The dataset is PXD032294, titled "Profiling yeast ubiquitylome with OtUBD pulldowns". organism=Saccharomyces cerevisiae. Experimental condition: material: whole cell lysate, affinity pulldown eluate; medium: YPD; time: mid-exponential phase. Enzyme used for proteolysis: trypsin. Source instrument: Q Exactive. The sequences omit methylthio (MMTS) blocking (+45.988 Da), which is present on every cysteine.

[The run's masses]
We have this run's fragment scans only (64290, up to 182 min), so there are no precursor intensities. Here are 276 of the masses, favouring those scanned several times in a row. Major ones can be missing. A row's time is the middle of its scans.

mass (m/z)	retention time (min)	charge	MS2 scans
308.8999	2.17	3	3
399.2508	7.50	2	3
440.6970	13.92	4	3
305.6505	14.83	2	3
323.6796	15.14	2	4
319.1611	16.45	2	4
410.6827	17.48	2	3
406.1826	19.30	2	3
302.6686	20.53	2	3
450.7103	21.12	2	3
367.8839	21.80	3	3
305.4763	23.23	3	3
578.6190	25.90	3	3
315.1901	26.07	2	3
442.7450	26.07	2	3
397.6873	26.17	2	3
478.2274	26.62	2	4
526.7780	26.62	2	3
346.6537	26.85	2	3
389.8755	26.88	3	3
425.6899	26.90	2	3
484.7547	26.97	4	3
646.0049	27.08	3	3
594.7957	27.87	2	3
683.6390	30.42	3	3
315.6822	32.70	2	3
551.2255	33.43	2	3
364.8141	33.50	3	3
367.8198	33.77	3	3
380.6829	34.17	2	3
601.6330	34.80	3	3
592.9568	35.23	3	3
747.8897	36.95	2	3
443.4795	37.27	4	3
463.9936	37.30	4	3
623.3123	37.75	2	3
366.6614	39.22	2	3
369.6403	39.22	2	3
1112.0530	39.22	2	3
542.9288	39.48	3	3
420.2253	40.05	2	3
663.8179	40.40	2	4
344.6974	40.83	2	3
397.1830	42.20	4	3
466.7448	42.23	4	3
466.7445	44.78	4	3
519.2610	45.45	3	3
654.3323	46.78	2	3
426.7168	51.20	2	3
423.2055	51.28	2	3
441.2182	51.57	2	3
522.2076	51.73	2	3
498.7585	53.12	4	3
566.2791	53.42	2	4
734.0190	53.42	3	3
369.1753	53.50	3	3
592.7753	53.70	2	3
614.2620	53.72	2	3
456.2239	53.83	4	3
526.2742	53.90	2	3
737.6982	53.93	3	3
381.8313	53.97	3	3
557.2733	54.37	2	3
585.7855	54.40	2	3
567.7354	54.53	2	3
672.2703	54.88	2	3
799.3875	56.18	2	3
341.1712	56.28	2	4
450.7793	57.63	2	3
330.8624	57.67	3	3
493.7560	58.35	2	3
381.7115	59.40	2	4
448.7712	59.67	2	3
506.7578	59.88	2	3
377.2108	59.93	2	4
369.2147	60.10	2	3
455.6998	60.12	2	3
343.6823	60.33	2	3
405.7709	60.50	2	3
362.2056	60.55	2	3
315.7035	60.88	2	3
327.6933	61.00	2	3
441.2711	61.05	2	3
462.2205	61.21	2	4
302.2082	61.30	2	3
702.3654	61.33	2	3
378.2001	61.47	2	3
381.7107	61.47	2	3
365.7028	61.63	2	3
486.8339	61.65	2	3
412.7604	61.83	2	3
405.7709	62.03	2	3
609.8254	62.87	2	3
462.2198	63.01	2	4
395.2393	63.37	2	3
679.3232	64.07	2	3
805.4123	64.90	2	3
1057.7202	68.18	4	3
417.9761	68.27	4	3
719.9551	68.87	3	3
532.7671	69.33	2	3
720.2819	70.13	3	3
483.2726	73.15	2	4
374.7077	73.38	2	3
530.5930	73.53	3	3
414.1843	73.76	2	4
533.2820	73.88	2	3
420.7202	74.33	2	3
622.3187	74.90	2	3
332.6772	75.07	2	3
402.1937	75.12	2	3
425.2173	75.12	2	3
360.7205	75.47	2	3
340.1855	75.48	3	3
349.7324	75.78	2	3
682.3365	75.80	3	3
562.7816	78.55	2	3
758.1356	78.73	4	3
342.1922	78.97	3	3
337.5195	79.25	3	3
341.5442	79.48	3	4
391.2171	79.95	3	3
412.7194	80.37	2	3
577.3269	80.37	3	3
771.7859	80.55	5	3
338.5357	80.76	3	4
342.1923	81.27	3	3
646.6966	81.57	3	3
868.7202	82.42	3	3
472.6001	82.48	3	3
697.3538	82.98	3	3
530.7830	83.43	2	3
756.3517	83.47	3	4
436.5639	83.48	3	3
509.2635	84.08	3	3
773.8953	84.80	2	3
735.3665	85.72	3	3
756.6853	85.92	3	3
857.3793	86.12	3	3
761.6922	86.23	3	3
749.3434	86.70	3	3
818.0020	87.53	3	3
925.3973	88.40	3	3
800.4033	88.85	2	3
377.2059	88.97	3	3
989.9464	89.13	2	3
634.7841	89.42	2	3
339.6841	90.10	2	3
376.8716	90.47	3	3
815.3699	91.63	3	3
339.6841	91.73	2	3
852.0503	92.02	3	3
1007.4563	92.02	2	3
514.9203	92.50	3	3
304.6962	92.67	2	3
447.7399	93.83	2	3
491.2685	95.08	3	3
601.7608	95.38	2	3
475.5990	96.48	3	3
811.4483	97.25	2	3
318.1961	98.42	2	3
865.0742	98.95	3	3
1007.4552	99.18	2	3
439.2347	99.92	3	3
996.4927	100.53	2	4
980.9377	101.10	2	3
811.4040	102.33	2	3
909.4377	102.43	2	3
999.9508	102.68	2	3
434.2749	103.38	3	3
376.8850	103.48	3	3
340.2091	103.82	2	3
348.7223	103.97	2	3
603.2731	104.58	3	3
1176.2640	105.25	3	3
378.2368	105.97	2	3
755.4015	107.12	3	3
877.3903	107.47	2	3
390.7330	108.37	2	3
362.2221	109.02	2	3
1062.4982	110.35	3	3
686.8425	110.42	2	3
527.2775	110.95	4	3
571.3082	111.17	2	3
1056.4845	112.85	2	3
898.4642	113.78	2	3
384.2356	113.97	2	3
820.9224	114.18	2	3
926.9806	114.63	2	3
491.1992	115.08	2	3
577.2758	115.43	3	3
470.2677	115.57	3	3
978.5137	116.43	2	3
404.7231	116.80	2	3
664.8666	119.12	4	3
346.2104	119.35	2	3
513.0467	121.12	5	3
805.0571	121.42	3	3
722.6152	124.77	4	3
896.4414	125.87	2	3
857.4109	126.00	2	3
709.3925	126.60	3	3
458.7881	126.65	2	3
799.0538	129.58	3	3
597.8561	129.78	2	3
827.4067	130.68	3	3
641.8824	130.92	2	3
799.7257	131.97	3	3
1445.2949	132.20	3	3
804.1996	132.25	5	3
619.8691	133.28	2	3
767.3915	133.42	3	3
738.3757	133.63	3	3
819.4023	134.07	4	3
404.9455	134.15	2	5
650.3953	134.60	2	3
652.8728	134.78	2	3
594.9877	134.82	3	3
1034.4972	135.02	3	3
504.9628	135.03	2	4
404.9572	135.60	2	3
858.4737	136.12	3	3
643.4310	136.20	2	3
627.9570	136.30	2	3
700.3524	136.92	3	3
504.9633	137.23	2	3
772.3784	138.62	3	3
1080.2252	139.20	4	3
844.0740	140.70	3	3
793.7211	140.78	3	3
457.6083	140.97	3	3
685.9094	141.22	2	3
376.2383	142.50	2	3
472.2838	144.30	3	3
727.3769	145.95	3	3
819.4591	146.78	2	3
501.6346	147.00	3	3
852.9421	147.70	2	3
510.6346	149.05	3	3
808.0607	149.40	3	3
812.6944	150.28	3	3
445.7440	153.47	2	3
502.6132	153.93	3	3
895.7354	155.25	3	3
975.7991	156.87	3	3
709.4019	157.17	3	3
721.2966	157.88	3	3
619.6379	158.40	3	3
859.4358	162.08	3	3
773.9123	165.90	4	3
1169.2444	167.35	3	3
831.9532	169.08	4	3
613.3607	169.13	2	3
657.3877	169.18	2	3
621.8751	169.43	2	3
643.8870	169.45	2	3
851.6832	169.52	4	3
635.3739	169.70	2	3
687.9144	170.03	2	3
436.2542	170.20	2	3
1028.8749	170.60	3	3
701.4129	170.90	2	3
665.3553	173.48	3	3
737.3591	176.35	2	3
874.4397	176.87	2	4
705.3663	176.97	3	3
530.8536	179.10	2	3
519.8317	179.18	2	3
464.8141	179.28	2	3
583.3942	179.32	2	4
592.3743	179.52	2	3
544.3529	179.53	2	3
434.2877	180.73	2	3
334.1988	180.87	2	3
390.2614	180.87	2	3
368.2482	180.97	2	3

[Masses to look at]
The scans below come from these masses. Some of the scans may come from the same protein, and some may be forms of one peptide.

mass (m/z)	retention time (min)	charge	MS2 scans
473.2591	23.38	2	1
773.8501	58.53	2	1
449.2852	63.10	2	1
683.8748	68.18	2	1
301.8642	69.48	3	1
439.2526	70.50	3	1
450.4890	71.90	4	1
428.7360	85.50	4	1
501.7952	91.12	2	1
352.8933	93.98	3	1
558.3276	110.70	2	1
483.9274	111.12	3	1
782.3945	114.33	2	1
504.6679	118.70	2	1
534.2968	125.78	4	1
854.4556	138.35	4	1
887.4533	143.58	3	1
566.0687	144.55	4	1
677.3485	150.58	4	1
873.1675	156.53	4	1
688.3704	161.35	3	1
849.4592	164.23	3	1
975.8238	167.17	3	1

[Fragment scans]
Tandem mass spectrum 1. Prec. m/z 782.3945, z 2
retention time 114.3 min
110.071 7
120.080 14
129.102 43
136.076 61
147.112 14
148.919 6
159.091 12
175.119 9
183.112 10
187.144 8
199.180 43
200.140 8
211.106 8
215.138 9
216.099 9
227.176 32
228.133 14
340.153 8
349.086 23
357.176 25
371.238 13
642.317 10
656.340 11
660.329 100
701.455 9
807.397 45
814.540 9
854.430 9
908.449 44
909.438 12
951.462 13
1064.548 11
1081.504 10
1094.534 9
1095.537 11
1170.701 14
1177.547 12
Peak identities: 120.08 is imm. F, 129.10 is y1-H2O, 147.11 is y1, 159.09 is imm. W, 199.18 is a2, 216.10 is int. ASG, 227.18 is b2, 357.18 is int. LEN, 642.32 is y7-H2O, 656.34 is b5, 660.33 is y7, 807.40 is y8, 908.45 is y9, 1094.53 is y10, 1095.54 is y10 isotope
Putative IDs:
  ILENWTFPSNASGK	90%
From: Vacuolar amino acid transporter 3 (AVT3, P36062)

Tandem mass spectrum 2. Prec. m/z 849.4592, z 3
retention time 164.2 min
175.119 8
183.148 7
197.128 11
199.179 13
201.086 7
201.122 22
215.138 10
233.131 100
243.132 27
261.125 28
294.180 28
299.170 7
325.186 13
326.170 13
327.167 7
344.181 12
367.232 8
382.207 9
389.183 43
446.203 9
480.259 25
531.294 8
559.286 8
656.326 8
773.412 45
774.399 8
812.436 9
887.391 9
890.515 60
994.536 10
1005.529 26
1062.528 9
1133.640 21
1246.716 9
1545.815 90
Peak identities: 197.13 is b2-CH4SO, 201.12 is int. TV, 215.14 is int. LE-CO, 233.13 is a2, 243.13 is int. LE, 261.13 is b2, 294.18 is y2, 299.17 is int. LQG, 325.19 is b3-CH4SO, 326.17 is int. DPI, 344.18 is int. LET, 382.21 is b4-CH4SO, 389.18 is b3, 446.20 is b4, 480.26 is y3, 531.29 is a5, 559.29 is b5, 656.33 is int. PSDLKD, 773.41 is y13++, 890.52 is y7, 994.54 is y17++, 1005.53 is y8, 1133.64 is y9, 1246.72 is y10, 1545.82 is y13
Putative IDs:
  M(+15.99)LQGILETVPSDLKDPISLWFK	99%
From: Phosphoribomutase (PRM15, Q03262)

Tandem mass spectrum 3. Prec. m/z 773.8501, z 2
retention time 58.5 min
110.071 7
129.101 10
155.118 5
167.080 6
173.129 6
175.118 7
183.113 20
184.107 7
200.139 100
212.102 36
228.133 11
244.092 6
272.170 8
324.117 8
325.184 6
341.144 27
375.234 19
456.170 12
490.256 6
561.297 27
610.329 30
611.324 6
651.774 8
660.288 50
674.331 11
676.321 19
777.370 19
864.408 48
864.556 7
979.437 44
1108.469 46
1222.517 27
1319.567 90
Peak identities: 175.12 is y1, 184.11 is int. PN-CO, 200.14 is a2, 212.10 is int. PN, 228.13 is b2, 244.09 is int. NE, 325.18 is b3, 341.14 is int. PNE, 375.23 is y3, 456.17 is int. PNED, 490.26 is y4, 561.30 is y5, 651.77 is y12-NH3++, 660.29 is y12++, 676.32 is y6, 777.37 is y7, 864.41 is y8, 979.44 is y9, 1108.47 is y10, 1222.52 is y11, 1319.57 is y12
Putative IDs:
  NLPNEDSTDADLSR	99%
From: Postreplication repair E3 ubiquitin-protein ligase RAD18 (RAD18, P10862)

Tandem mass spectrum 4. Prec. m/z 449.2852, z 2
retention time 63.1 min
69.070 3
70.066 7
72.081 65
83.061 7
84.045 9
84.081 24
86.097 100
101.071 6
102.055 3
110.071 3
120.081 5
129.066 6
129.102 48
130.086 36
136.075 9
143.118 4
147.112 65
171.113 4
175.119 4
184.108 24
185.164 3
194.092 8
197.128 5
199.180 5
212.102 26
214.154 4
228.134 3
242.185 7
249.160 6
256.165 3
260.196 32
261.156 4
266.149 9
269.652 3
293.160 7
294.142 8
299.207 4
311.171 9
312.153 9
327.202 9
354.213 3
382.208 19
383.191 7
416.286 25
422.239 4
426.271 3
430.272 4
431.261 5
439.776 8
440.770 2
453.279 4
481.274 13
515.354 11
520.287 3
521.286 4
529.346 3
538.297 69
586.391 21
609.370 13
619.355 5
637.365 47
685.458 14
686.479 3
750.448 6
Peak identities: none made
Putative IDs: not identified

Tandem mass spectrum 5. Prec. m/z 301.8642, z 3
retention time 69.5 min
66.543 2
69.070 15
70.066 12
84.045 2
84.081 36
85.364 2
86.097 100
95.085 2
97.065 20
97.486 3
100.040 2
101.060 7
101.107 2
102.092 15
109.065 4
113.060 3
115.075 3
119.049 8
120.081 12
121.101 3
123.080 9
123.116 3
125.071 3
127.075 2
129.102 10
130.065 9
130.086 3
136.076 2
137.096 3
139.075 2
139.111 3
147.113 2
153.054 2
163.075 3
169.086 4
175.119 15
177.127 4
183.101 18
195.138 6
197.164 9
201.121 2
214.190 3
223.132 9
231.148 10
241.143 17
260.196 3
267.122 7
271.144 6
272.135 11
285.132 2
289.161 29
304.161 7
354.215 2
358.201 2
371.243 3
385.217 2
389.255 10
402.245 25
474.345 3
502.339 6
Peak identities: 84.08 is imm. K-NH3, 86.10 is imm. L/I, 101.11 is a1, 120.08 is imm. F, 175.12 is y1, 214.19 is a2, 272.14 is y2-NH3, 289.16 is y2, 371.24 is b3-H2O, 385.22 is y3-NH3, 389.26 is b3, 402.25 is y3, 474.35 is a4, 502.34 is b4
Putative IDs:
  KIFIINR	95%
From: Pentafunctional AROM polypeptide (ARO1, P08566)

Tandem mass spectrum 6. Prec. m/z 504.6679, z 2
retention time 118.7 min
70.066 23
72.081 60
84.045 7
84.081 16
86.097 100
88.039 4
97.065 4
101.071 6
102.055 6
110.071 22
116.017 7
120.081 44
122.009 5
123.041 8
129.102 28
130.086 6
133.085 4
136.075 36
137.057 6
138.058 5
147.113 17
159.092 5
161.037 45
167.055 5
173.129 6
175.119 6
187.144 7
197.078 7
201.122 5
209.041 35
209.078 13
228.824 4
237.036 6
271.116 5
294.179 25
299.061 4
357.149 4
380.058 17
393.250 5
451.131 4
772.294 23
Peak identities: 72.08 is imm. V, 84.08 is imm. K-NH3, 88.04 is imm. D, 120.08 is imm. F, 129.10 is y1-H2O, 130.09 is y1-NH3, 147.11 is y1, 209.04 is a2, 237.04 is b2, 294.18 is y2, 380.06 is int. CDD, 393.25 is y3, 772.29 is y6
Putative IDs:
  SCCDDVFK	98%
From: N-terminal acetyltransferase B complex subunit MDM20 (MDM20, Q12387)

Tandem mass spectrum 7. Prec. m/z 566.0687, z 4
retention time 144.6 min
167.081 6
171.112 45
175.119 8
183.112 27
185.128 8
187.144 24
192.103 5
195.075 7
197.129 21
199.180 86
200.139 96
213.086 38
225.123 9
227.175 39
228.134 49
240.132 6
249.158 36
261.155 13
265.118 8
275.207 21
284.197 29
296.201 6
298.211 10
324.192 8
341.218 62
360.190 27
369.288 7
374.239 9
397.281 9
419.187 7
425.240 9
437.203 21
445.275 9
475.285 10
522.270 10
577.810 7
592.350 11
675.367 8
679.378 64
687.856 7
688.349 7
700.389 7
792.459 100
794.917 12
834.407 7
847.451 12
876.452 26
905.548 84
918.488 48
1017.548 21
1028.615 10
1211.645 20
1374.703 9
Peak identities: 171.11 is b2, 275.21 is y2, 284.20 is b3, 298.21 is int. AII, 369.29 is a4, 397.28 is b4, 475.29 is y4, 577.81 is y11++, 675.37 is y6, 687.86 is y13++, 794.92 is y15++, 847.45 is y8, 876.45 is y16++, 918.49 is y9, 1017.55 is y10, 1211.65 is y12, 1374.70 is y13
Putative IDs:
  VAIIIYTLYGHVAATAEAEKK	99%
From: Protoplast secreted protein 2 (PST2, Q12335)

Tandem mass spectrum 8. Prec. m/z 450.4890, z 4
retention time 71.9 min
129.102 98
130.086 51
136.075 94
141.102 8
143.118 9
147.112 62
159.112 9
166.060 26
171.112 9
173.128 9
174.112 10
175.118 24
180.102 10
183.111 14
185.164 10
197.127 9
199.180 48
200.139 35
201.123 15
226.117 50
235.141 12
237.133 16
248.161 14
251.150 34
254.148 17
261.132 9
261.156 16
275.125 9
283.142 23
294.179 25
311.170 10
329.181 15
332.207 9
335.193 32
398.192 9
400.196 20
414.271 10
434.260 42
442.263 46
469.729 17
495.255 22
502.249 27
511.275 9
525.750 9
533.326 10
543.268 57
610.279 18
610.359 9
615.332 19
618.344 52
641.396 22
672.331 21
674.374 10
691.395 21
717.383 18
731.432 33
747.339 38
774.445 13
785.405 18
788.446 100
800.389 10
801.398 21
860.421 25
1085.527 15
Peak identities: 129.10 is y1-H2O, 130.09 is y1-NH3, 147.11 is y1, 200.14 is a2, 294.18 is y2, 495.26 is y4, 502.25 is b4, 543.27 is y9++, 610.28 is y5, 615.33 is b5, 747.34 is y6, 860.42 is y7, 1085.53 is y9
Putative IDs:
  NLHHLVPQLHDSNFK	99%
From: Transaminated amino acid decarboxylase (ARO10, Q06408)

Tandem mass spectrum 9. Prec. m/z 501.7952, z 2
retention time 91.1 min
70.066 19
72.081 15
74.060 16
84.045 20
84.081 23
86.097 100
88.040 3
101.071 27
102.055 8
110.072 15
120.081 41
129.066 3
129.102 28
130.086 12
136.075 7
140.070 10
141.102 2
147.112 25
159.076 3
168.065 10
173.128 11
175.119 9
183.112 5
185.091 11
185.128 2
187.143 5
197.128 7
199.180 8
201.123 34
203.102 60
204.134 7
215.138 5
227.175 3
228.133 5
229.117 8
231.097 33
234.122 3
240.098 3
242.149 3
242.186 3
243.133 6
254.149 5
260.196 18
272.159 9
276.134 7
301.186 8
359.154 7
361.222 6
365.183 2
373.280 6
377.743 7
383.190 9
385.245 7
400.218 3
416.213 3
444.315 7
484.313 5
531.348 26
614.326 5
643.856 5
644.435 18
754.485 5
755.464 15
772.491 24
Peak identities: 74.06 is a1, 84.05 is imm. E-H2O, 84.08 is imm. K-NH3, 86.10 is imm. L/I, 101.07 is imm. Q, 102.06 is imm. E, 129.10 is y1-H2O, 130.09 is y1-NH3, 147.11 is y1, 159.08 is int. SA, 173.13 is int. IS-CO, 183.11 is int. IS-H2O, 185.13 is int. AL, 199.18 is int. LL-CO, 201.12 is int. IS, 203.10 is a2, 227.18 is int. LL, 231.10 is b2, 242.15 is int. QI, 242.19 is y2-H2O, 254.15 is int. ISA-H2O, 260.20 is y2, 272.16 is int. ISA, 359.15 is b3, 373.28 is y3, 377.74 is y7-H2O++, 385.25 is int. ISAL, 400.22 is int. QISA, 444.32 is y4, 531.35 is y5, 644.44 is y6, 754.49 is y7-H2O, 755.46 is y7-NH3, 772.49 is y7
Putative IDs:
  TEQISALLK	99%
From: N-terminal acetyltransferase B complex subunit MDM20 (MDM20, Q12387)

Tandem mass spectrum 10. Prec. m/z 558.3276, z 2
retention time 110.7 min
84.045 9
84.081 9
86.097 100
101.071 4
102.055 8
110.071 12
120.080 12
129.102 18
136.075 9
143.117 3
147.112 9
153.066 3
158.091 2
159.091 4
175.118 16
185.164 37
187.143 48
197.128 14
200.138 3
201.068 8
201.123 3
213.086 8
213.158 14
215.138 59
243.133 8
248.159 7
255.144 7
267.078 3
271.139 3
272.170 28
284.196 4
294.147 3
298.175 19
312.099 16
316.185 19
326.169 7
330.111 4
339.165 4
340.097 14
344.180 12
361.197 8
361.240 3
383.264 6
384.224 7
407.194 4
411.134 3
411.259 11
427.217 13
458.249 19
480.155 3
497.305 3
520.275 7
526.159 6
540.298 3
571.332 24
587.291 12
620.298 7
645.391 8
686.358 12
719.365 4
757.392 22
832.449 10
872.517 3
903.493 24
Peak identities: 84.05 is imm. E-H2O, 84.08 is imm. K-NH3, 86.10 is imm. L/I, 101.07 is imm. Q, 102.06 is imm. E, 129.10 is y1-H2O, 147.11 is y1, 185.16 is a2, 213.16 is b2, 271.14 is int. AAQ, 284.20 is b3, 384.22 is int. AAQL, 407.19 is y3, 520.28 is y4, 832.45 is y7, 903.49 is y8
Putative IDs:
  LVAAQLLMEK	98%
From: Pre-mRNA-processing factor 19 (PRP19, P32523)

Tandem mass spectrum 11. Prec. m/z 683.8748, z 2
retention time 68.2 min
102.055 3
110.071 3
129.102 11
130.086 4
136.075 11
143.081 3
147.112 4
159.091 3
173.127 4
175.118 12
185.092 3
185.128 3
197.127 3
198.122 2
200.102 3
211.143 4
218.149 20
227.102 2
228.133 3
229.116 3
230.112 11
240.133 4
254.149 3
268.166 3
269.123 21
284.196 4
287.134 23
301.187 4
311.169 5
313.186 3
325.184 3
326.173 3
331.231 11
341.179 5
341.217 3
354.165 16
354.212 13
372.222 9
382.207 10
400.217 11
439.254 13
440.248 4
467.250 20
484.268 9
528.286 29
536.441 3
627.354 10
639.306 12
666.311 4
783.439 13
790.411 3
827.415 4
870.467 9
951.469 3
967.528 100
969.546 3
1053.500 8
Peak identities: 143.08 is b2, 175.12 is y1, 185.09 is int. PS, 197.13 is int. VP, 200.10 is b3, 211.14 is int. LP, 269.12 is b4-H2O, 287.13 is b4, 325.18 is int. VPQ, 341.18 is int. PSGV, 372.22 is a5, 382.21 is b5-H2O, 400.22 is b5, 440.25 is int. PSGVV, 484.27 is y9++, 528.29 is y4, 627.35 is y5, 783.44 is y7, 870.47 is y8, 967.53 is y9
Putative IDs:
  AAGSLPSGVVPQQR	99%
From: Protein BCH2 (BCH2, P36122)

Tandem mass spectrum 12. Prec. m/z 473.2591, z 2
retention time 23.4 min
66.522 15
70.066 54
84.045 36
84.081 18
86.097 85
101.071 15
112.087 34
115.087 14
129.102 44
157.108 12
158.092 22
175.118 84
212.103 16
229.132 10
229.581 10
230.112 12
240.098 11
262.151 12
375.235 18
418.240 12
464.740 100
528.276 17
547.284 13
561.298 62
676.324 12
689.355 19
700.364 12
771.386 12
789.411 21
Peak identities: 84.05 is imm. E-H2O, 86.10 is imm. L/I, 112.09 is imm. R-NH3, 157.11 is y1-H2O, 158.09 is y1-NH3, 175.12 is y1, 229.13 is y2-NH3, 418.24 is y4, 464.74 is precursor-NH3++, 528.28 is b4, 547.28 is y5, 676.32 is y6, 700.36 is b6, 771.39 is b7, 789.41 is y7
Putative IDs:
  RLEEATAR	99%
From: Adenylyl cyclase-associated protein (SRV2, P17555)

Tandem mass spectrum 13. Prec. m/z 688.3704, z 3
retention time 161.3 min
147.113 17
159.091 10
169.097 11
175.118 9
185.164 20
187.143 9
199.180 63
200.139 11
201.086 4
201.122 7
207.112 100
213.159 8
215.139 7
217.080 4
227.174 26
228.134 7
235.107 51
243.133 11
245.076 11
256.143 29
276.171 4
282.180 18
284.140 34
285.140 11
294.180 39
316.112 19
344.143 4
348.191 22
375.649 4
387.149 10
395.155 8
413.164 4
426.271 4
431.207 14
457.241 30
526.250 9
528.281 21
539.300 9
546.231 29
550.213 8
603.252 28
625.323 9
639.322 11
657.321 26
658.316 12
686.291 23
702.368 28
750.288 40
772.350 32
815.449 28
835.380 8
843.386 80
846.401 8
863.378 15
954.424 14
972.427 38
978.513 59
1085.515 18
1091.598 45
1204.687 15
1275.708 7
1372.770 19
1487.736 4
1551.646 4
Peak identities: 175.12 is y1, 207.11 is a2, 235.11 is b2, 282.18 is int. PAL, 344.14 is int. VED, 348.19 is b3, 413.16 is int. EDPA, 539.30 is y4, 702.37 is y5, 815.45 is y6, 978.51 is y7, 1091.60 is y8, 1204.69 is y9, 1275.71 is y10, 1372.77 is y11
Putative IDs:
  SFLVEDPALLYLYNHLR	99%
From: Regulator of V-ATPase in vacuolar membrane protein 1 (RAV1, P47104)

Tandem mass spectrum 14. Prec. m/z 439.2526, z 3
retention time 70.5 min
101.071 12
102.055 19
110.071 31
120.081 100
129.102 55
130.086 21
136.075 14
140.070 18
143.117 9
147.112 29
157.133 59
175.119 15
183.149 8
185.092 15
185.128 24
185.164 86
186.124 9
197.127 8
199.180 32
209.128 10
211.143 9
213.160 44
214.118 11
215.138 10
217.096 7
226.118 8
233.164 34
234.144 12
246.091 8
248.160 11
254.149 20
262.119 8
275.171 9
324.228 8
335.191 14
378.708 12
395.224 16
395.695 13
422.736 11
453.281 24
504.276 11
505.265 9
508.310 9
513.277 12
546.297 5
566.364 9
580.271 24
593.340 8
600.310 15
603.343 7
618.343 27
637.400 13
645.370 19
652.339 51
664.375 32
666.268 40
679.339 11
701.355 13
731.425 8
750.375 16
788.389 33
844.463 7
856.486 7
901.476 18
Peak identities: 129.10 is y1-H2O, 130.09 is y1-NH3, 147.11 is y1, 226.12 is b2-NH3, 234.14 is y2, 275.17 is b5-NH3++, 335.19 is y3, 453.28 is b4, 566.36 is b5, 580.27 is y5, 637.40 is b6, 679.34 is y6, 750.38 is y7
Putative IDs:
  NKPLIAVNMTSK	90%
From: Pentafunctional AROM polypeptide (ARO1, P08566)

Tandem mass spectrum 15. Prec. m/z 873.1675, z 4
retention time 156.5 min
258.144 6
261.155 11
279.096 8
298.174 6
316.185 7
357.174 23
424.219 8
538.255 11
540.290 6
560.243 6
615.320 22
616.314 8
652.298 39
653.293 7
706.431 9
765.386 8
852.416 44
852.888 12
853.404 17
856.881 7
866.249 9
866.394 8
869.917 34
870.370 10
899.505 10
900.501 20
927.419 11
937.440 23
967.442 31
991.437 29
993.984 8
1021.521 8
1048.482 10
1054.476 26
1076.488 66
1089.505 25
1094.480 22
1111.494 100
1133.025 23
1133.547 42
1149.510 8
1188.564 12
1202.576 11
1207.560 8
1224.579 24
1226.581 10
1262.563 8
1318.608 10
Peak identities: 258.14 is int. IGS, 261.16 is y2, 279.10 is b2, 424.22 is y3, 538.26 is y4, 652.30 is y5, 765.39 is y6, 852.42 is y7, 870.37 is b14++, 967.44 is y8, 991.44 is b16++, 1054.48 is y9, 1076.49 is b18++, 1089.51 is b9, 1094.48 is y10-NH3, 1111.49 is y10, 1133.03 is b19++, 1207.56 is y11-NH3, 1224.58 is y11
Putative IDs:
  YDPEDKDLIHHCNILELGLIGSDSINNYNK isolated at M+1	99%
From: N-terminal acetyltransferase B complex subunit MDM20 (MDM20, Q12387)

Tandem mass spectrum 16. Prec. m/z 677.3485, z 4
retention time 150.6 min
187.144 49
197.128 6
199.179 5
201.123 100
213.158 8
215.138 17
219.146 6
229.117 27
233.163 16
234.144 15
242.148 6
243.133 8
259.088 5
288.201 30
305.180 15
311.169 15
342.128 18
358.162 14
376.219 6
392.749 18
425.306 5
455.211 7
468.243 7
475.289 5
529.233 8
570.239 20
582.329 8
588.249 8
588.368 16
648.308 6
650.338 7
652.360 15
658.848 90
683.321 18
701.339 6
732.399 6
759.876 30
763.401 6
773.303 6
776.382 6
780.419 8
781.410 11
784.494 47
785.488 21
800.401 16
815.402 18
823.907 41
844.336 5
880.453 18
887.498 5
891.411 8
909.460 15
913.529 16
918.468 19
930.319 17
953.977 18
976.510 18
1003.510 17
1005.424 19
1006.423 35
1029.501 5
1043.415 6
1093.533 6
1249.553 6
Peak identities: 187.14 is int. TI-CO, 197.13 is int. TI-H2O, 201.12 is a2, 213.16 is int. IV, 215.14 is int. TI, 229.12 is b2, 242.15 is int. LQ, 243.13 is int. IE, 288.20 is y2, 358.16 is b3, 570.24 is b5-H2O, 588.25 is b5, 650.34 is y11-NH3++, 658.85 is y11++, 683.32 is b6-H2O, 701.34 is b6, 759.88 is y13++, 800.40 is b7, 815.40 is y14-NH3++, 823.91 is y14++, 880.45 is y15++, 953.98 is y16++, 976.51 is y8, 1003.51 is y17++
Putative IDs:
  DIEETIVFLQSDPSRPAYVEEIR	99%
From: Pentafunctional AROM polypeptide (ARO1, P08566)

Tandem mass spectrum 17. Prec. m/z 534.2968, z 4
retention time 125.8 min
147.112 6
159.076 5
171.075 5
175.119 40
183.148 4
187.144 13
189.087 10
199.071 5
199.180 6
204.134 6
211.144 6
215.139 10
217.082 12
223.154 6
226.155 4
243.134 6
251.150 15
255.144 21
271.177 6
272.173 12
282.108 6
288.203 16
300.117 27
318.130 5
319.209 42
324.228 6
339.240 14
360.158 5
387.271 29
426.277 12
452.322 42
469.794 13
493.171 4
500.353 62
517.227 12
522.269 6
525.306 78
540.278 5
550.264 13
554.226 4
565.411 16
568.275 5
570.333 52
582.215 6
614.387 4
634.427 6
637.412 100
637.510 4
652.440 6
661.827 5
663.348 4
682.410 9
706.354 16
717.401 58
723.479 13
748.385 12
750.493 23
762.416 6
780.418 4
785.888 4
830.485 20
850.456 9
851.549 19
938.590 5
Peak identities: 175.12 is y1, 226.16 is b2, 271.18 is y2-NH3, 288.20 is y2, 324.23 is int. PIL, 339.24 is b3, 452.32 is b4, 565.41 is b5, 570.33 is y5, 634.43 is b6-H2O, 652.44 is b6, 661.83 is y11-H2O++, 706.35 is y12++, 717.40 is y6, 723.48 is b7, 830.49 is y7
Putative IDs:
  KPILISAAEEDHIFPANLR	99%
From: Protein AIM2 (AIM2, P39721)

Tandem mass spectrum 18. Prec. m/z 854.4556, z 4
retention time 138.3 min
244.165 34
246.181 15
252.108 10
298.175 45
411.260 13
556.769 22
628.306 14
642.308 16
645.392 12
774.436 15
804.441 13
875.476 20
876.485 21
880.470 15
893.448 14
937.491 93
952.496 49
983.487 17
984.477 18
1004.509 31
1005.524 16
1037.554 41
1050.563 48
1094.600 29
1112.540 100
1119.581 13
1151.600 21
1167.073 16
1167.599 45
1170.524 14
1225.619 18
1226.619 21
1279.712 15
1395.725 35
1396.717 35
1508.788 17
Peak identities: 244.17 is y4++, 246.18 is y2, 252.11 is int. HN, 298.18 is b3, 411.26 is b4, 556.77 is b10++, 645.39 is y6, 774.44 is y7, 875.48 is y8, 876.49 is y8 isotope, 952.50 is y16++, 983.49 is b9, 1004.51 is y9, 1037.55 is y18++, 1112.54 is b10, 1151.60 is y10, 1225.62 is b11, 1226.62 is b11 isotope, 1279.71 is y11, 1395.73 is b13, 1396.72 is b13 isotope, 1508.79 is b14
Putative IDs:
  SPILHNTGYEILGLPHKFDKFETESAQLVK isolated at M+3	99%
From: Pentafunctional AROM polypeptide (ARO1, P08566)

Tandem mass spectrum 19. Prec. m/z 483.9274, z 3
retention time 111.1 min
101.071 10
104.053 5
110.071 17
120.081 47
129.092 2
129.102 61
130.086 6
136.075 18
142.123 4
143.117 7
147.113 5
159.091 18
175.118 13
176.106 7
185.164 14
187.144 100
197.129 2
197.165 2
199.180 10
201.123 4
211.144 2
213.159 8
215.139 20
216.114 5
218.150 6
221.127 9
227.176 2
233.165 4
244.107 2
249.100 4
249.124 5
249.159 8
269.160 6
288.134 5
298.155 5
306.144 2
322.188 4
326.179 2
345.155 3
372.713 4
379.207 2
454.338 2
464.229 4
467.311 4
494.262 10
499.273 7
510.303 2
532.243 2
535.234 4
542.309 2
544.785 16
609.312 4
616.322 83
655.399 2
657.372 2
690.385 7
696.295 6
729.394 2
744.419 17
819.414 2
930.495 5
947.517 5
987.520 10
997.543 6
Peak identities: 104.05 is imm. M, 120.08 is imm. F, 159.09 is imm. W, 175.12 is y1, 187.14 is a2, 197.13 is b2-H2O, 215.14 is b2, 216.11 is int. GW-CO, 221.13 is int. FT-CO, 244.11 is int. GW, 249.12 is int. FT, 288.13 is int. FTG-H2O, 306.14 is int. FTG, 345.16 is int. TGW, 372.71 is y6++, 494.26 is y8++, 544.79 is y9++, 609.31 is y10-H2O++, 616.32 is y5, 744.42 is y6, 930.50 is y7, 987.52 is y8
Putative IDs:
  TLFTGWKPNMVR	99%
From: Mitochondrial dicarboxylate transporter (DIC1, Q06143)

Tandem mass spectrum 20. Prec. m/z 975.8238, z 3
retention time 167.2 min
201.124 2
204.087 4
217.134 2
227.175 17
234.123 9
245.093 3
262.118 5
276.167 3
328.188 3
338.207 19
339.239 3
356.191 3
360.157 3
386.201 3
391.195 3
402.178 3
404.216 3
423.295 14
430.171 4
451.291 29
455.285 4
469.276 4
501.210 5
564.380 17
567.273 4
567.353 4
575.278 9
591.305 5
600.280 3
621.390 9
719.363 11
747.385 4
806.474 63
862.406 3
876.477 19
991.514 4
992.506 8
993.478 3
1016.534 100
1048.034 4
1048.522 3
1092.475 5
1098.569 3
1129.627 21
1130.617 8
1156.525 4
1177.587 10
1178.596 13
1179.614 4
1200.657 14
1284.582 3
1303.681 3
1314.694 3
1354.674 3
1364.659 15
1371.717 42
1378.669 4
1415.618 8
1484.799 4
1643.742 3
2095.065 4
Peak identities: 201.12 is y2-NH3, 234.12 is a2, 245.09 is b2-NH3, 262.12 is b2, 386.20 is y4-H2O, 404.22 is y4, 430.17 is b5-NH3, 501.21 is b6-NH3, 600.28 is b7-NH3, 747.39 is y7, 862.41 is y8, 876.48 is b17-H2O++, 1048.03 is y18++, 1156.53 is y10, 1284.58 is y11, 1354.67 is b25++, 1415.62 is y12, 1643.74 is y14, 2095.07 is y18
Putative IDs:
  NFGGAAVTIPLKLDIMQYMDELTDAAK	90%
From: Pentafunctional AROM polypeptide (ARO1, P08566)

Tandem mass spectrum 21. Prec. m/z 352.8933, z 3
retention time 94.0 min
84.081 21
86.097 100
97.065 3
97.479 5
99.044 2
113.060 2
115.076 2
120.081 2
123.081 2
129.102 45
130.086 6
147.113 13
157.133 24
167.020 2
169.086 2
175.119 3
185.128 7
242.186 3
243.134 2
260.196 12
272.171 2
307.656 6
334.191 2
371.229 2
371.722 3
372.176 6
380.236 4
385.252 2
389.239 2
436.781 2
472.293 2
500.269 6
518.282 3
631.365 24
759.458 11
Peak identities: 84.08 is imm. K-NH3, 86.10 is imm. L/I, 129.10 is y1-H2O, 130.09 is y1-NH3, 147.11 is y1, 157.13 is a2, 185.13 is b2, 242.19 is y2-H2O, 243.13 is int. LE, 260.20 is y2, 371.23 is y3-H2O, 371.72 is y6-NH3++, 372.18 is int. LEE, 380.24 is y6++, 389.24 is y3, 436.78 is y7++, 472.29 is y8++, 500.27 is y4-H2O, 518.28 is y4, 631.37 is y5, 759.46 is y6
Putative IDs:
  LALKLEELK	99%
From: Transaminated amino acid decarboxylase (ARO10, Q06408)

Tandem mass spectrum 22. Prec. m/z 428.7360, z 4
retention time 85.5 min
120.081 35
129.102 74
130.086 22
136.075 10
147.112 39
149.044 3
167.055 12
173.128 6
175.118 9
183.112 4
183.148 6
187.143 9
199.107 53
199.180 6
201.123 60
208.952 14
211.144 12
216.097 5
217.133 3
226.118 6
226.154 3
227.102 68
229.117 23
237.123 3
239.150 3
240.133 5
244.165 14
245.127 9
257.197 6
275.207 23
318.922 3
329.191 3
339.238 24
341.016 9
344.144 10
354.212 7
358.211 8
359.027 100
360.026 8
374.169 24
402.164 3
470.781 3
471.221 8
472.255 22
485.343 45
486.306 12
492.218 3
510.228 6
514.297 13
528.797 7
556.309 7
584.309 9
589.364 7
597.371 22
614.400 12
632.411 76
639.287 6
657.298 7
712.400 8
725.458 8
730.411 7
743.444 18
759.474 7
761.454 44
Peak identities: 129.10 is y1-H2O, 130.09 is y1-NH3, 147.11 is y1, 201.12 is a2, 226.15 is y2-H2O, 229.12 is b2, 244.17 is y2, 470.78 is y8++, 514.30 is y9++, 597.37 is y5, 725.46 is y6
Putative IDs:
  DILDDLSSQKPQKPK	99%
From: Regulator of V-ATPase in vacuolar membrane protein 1 (RAV1, P47104)

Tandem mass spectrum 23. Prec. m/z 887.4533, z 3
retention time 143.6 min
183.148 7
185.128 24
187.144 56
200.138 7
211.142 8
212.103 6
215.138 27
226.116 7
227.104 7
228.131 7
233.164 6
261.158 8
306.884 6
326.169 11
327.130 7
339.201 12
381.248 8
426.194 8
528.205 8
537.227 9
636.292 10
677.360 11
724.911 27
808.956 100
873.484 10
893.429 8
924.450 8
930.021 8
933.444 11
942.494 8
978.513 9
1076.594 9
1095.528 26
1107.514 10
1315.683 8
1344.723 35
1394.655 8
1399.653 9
Peak identities: 185.13 is b2, 326.17 is int. PID, 381.25 is b4-H2O, 537.23 is y4, 636.29 is y5, 893.43 is y7, 1095.53 is y19++, 1107.51 is y9, 1394.66 is y12
Putative IDs:
  ALLTAPIDLENNSSIVDKEVCVNR isolated at M+1	90%
From: Regulator of V-ATPase in vacuolar membrane protein 1 (RAV1, P47104)

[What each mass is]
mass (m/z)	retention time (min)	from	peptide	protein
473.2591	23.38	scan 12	RLEEATAR	SRV2
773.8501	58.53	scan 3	NLPNEDSTDADLSR	RAD18
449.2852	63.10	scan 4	not assigned	-
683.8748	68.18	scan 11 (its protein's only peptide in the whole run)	AAGSLPSGVVPQQR	BCH2 (rests on one peptide)
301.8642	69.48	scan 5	KIFIINR	ARO1
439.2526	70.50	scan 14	NKPLIAVNMTSK	ARO1
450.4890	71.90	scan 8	NLHHLVPQLHDSNFK	ARO10
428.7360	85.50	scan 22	DILDDLSSQKPQKPK	RAV1
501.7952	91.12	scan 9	TEQISALLK	MDM20
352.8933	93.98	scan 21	LALKLEELK	ARO10
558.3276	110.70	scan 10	LVAAQLLMEK	PRP19
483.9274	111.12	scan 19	TLFTGWKPNMVR	DIC1
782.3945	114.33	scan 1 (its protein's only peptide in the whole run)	ILENWTFPSNASGK	AVT3 (rests on one peptide)
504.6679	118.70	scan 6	SCCDDVFK	MDM20
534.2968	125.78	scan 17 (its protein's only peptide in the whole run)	KPILISAAEEDHIFPANLR	AIM2 (rests on one peptide)
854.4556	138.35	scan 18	SPILHNTGYEILGLPHKFDKFETESAQLVK isolated at M+3	ARO1
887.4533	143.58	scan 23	ALLTAPIDLENNSSIVDKEVCVNR isolated at M+1	RAV1
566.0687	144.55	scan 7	VAIIIYTLYGHVAATAEAEKK	PST2
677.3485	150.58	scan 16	DIEETIVFLQSDPSRPAYVEEIR	ARO1
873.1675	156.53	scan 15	YDPEDKDLIHHCNILELGLIGSDSINNYNK isolated at M+1	MDM20
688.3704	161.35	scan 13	SFLVEDPALLYLYNHLR	RAV1
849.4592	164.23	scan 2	M(+15.99)LQGILETVPSDLKDPISLWFK	PRM15
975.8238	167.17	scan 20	NFGGAAVTIPLKLDIMQYMDELTDAAK	ARO1

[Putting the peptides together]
- Scans 5, 14, 16, 18 and 20: 5 peptides of Pentafunctional AROM polypeptide (ARO1, P08566). These scans cover residues 998-1020, 1250-1261, 1321-1350, 1359-1385 and 1452-1458 of its 1588 residues.
- Scans 6, 9 and 15: 3 peptides of N-terminal acetyltransferase B complex subunit MDM20 (MDM20, Q12387). These scans cover residues 354-383, 637-645 and 740-747 of its 796 residues.
- Scans 8 and 21: 2 peptides of Transaminated amino acid decarboxylase (ARO10, Q06408). These scans cover residues 142-156 and 589-597 of its 635 residues.
- Scans 13, 22 and 23: 3 peptides of Regulator of V-ATPase in vacuolar membrane protein 1 (RAV1, P47104). These scans cover residues 1110-1150 and 1330-1344 of its 1357 residues.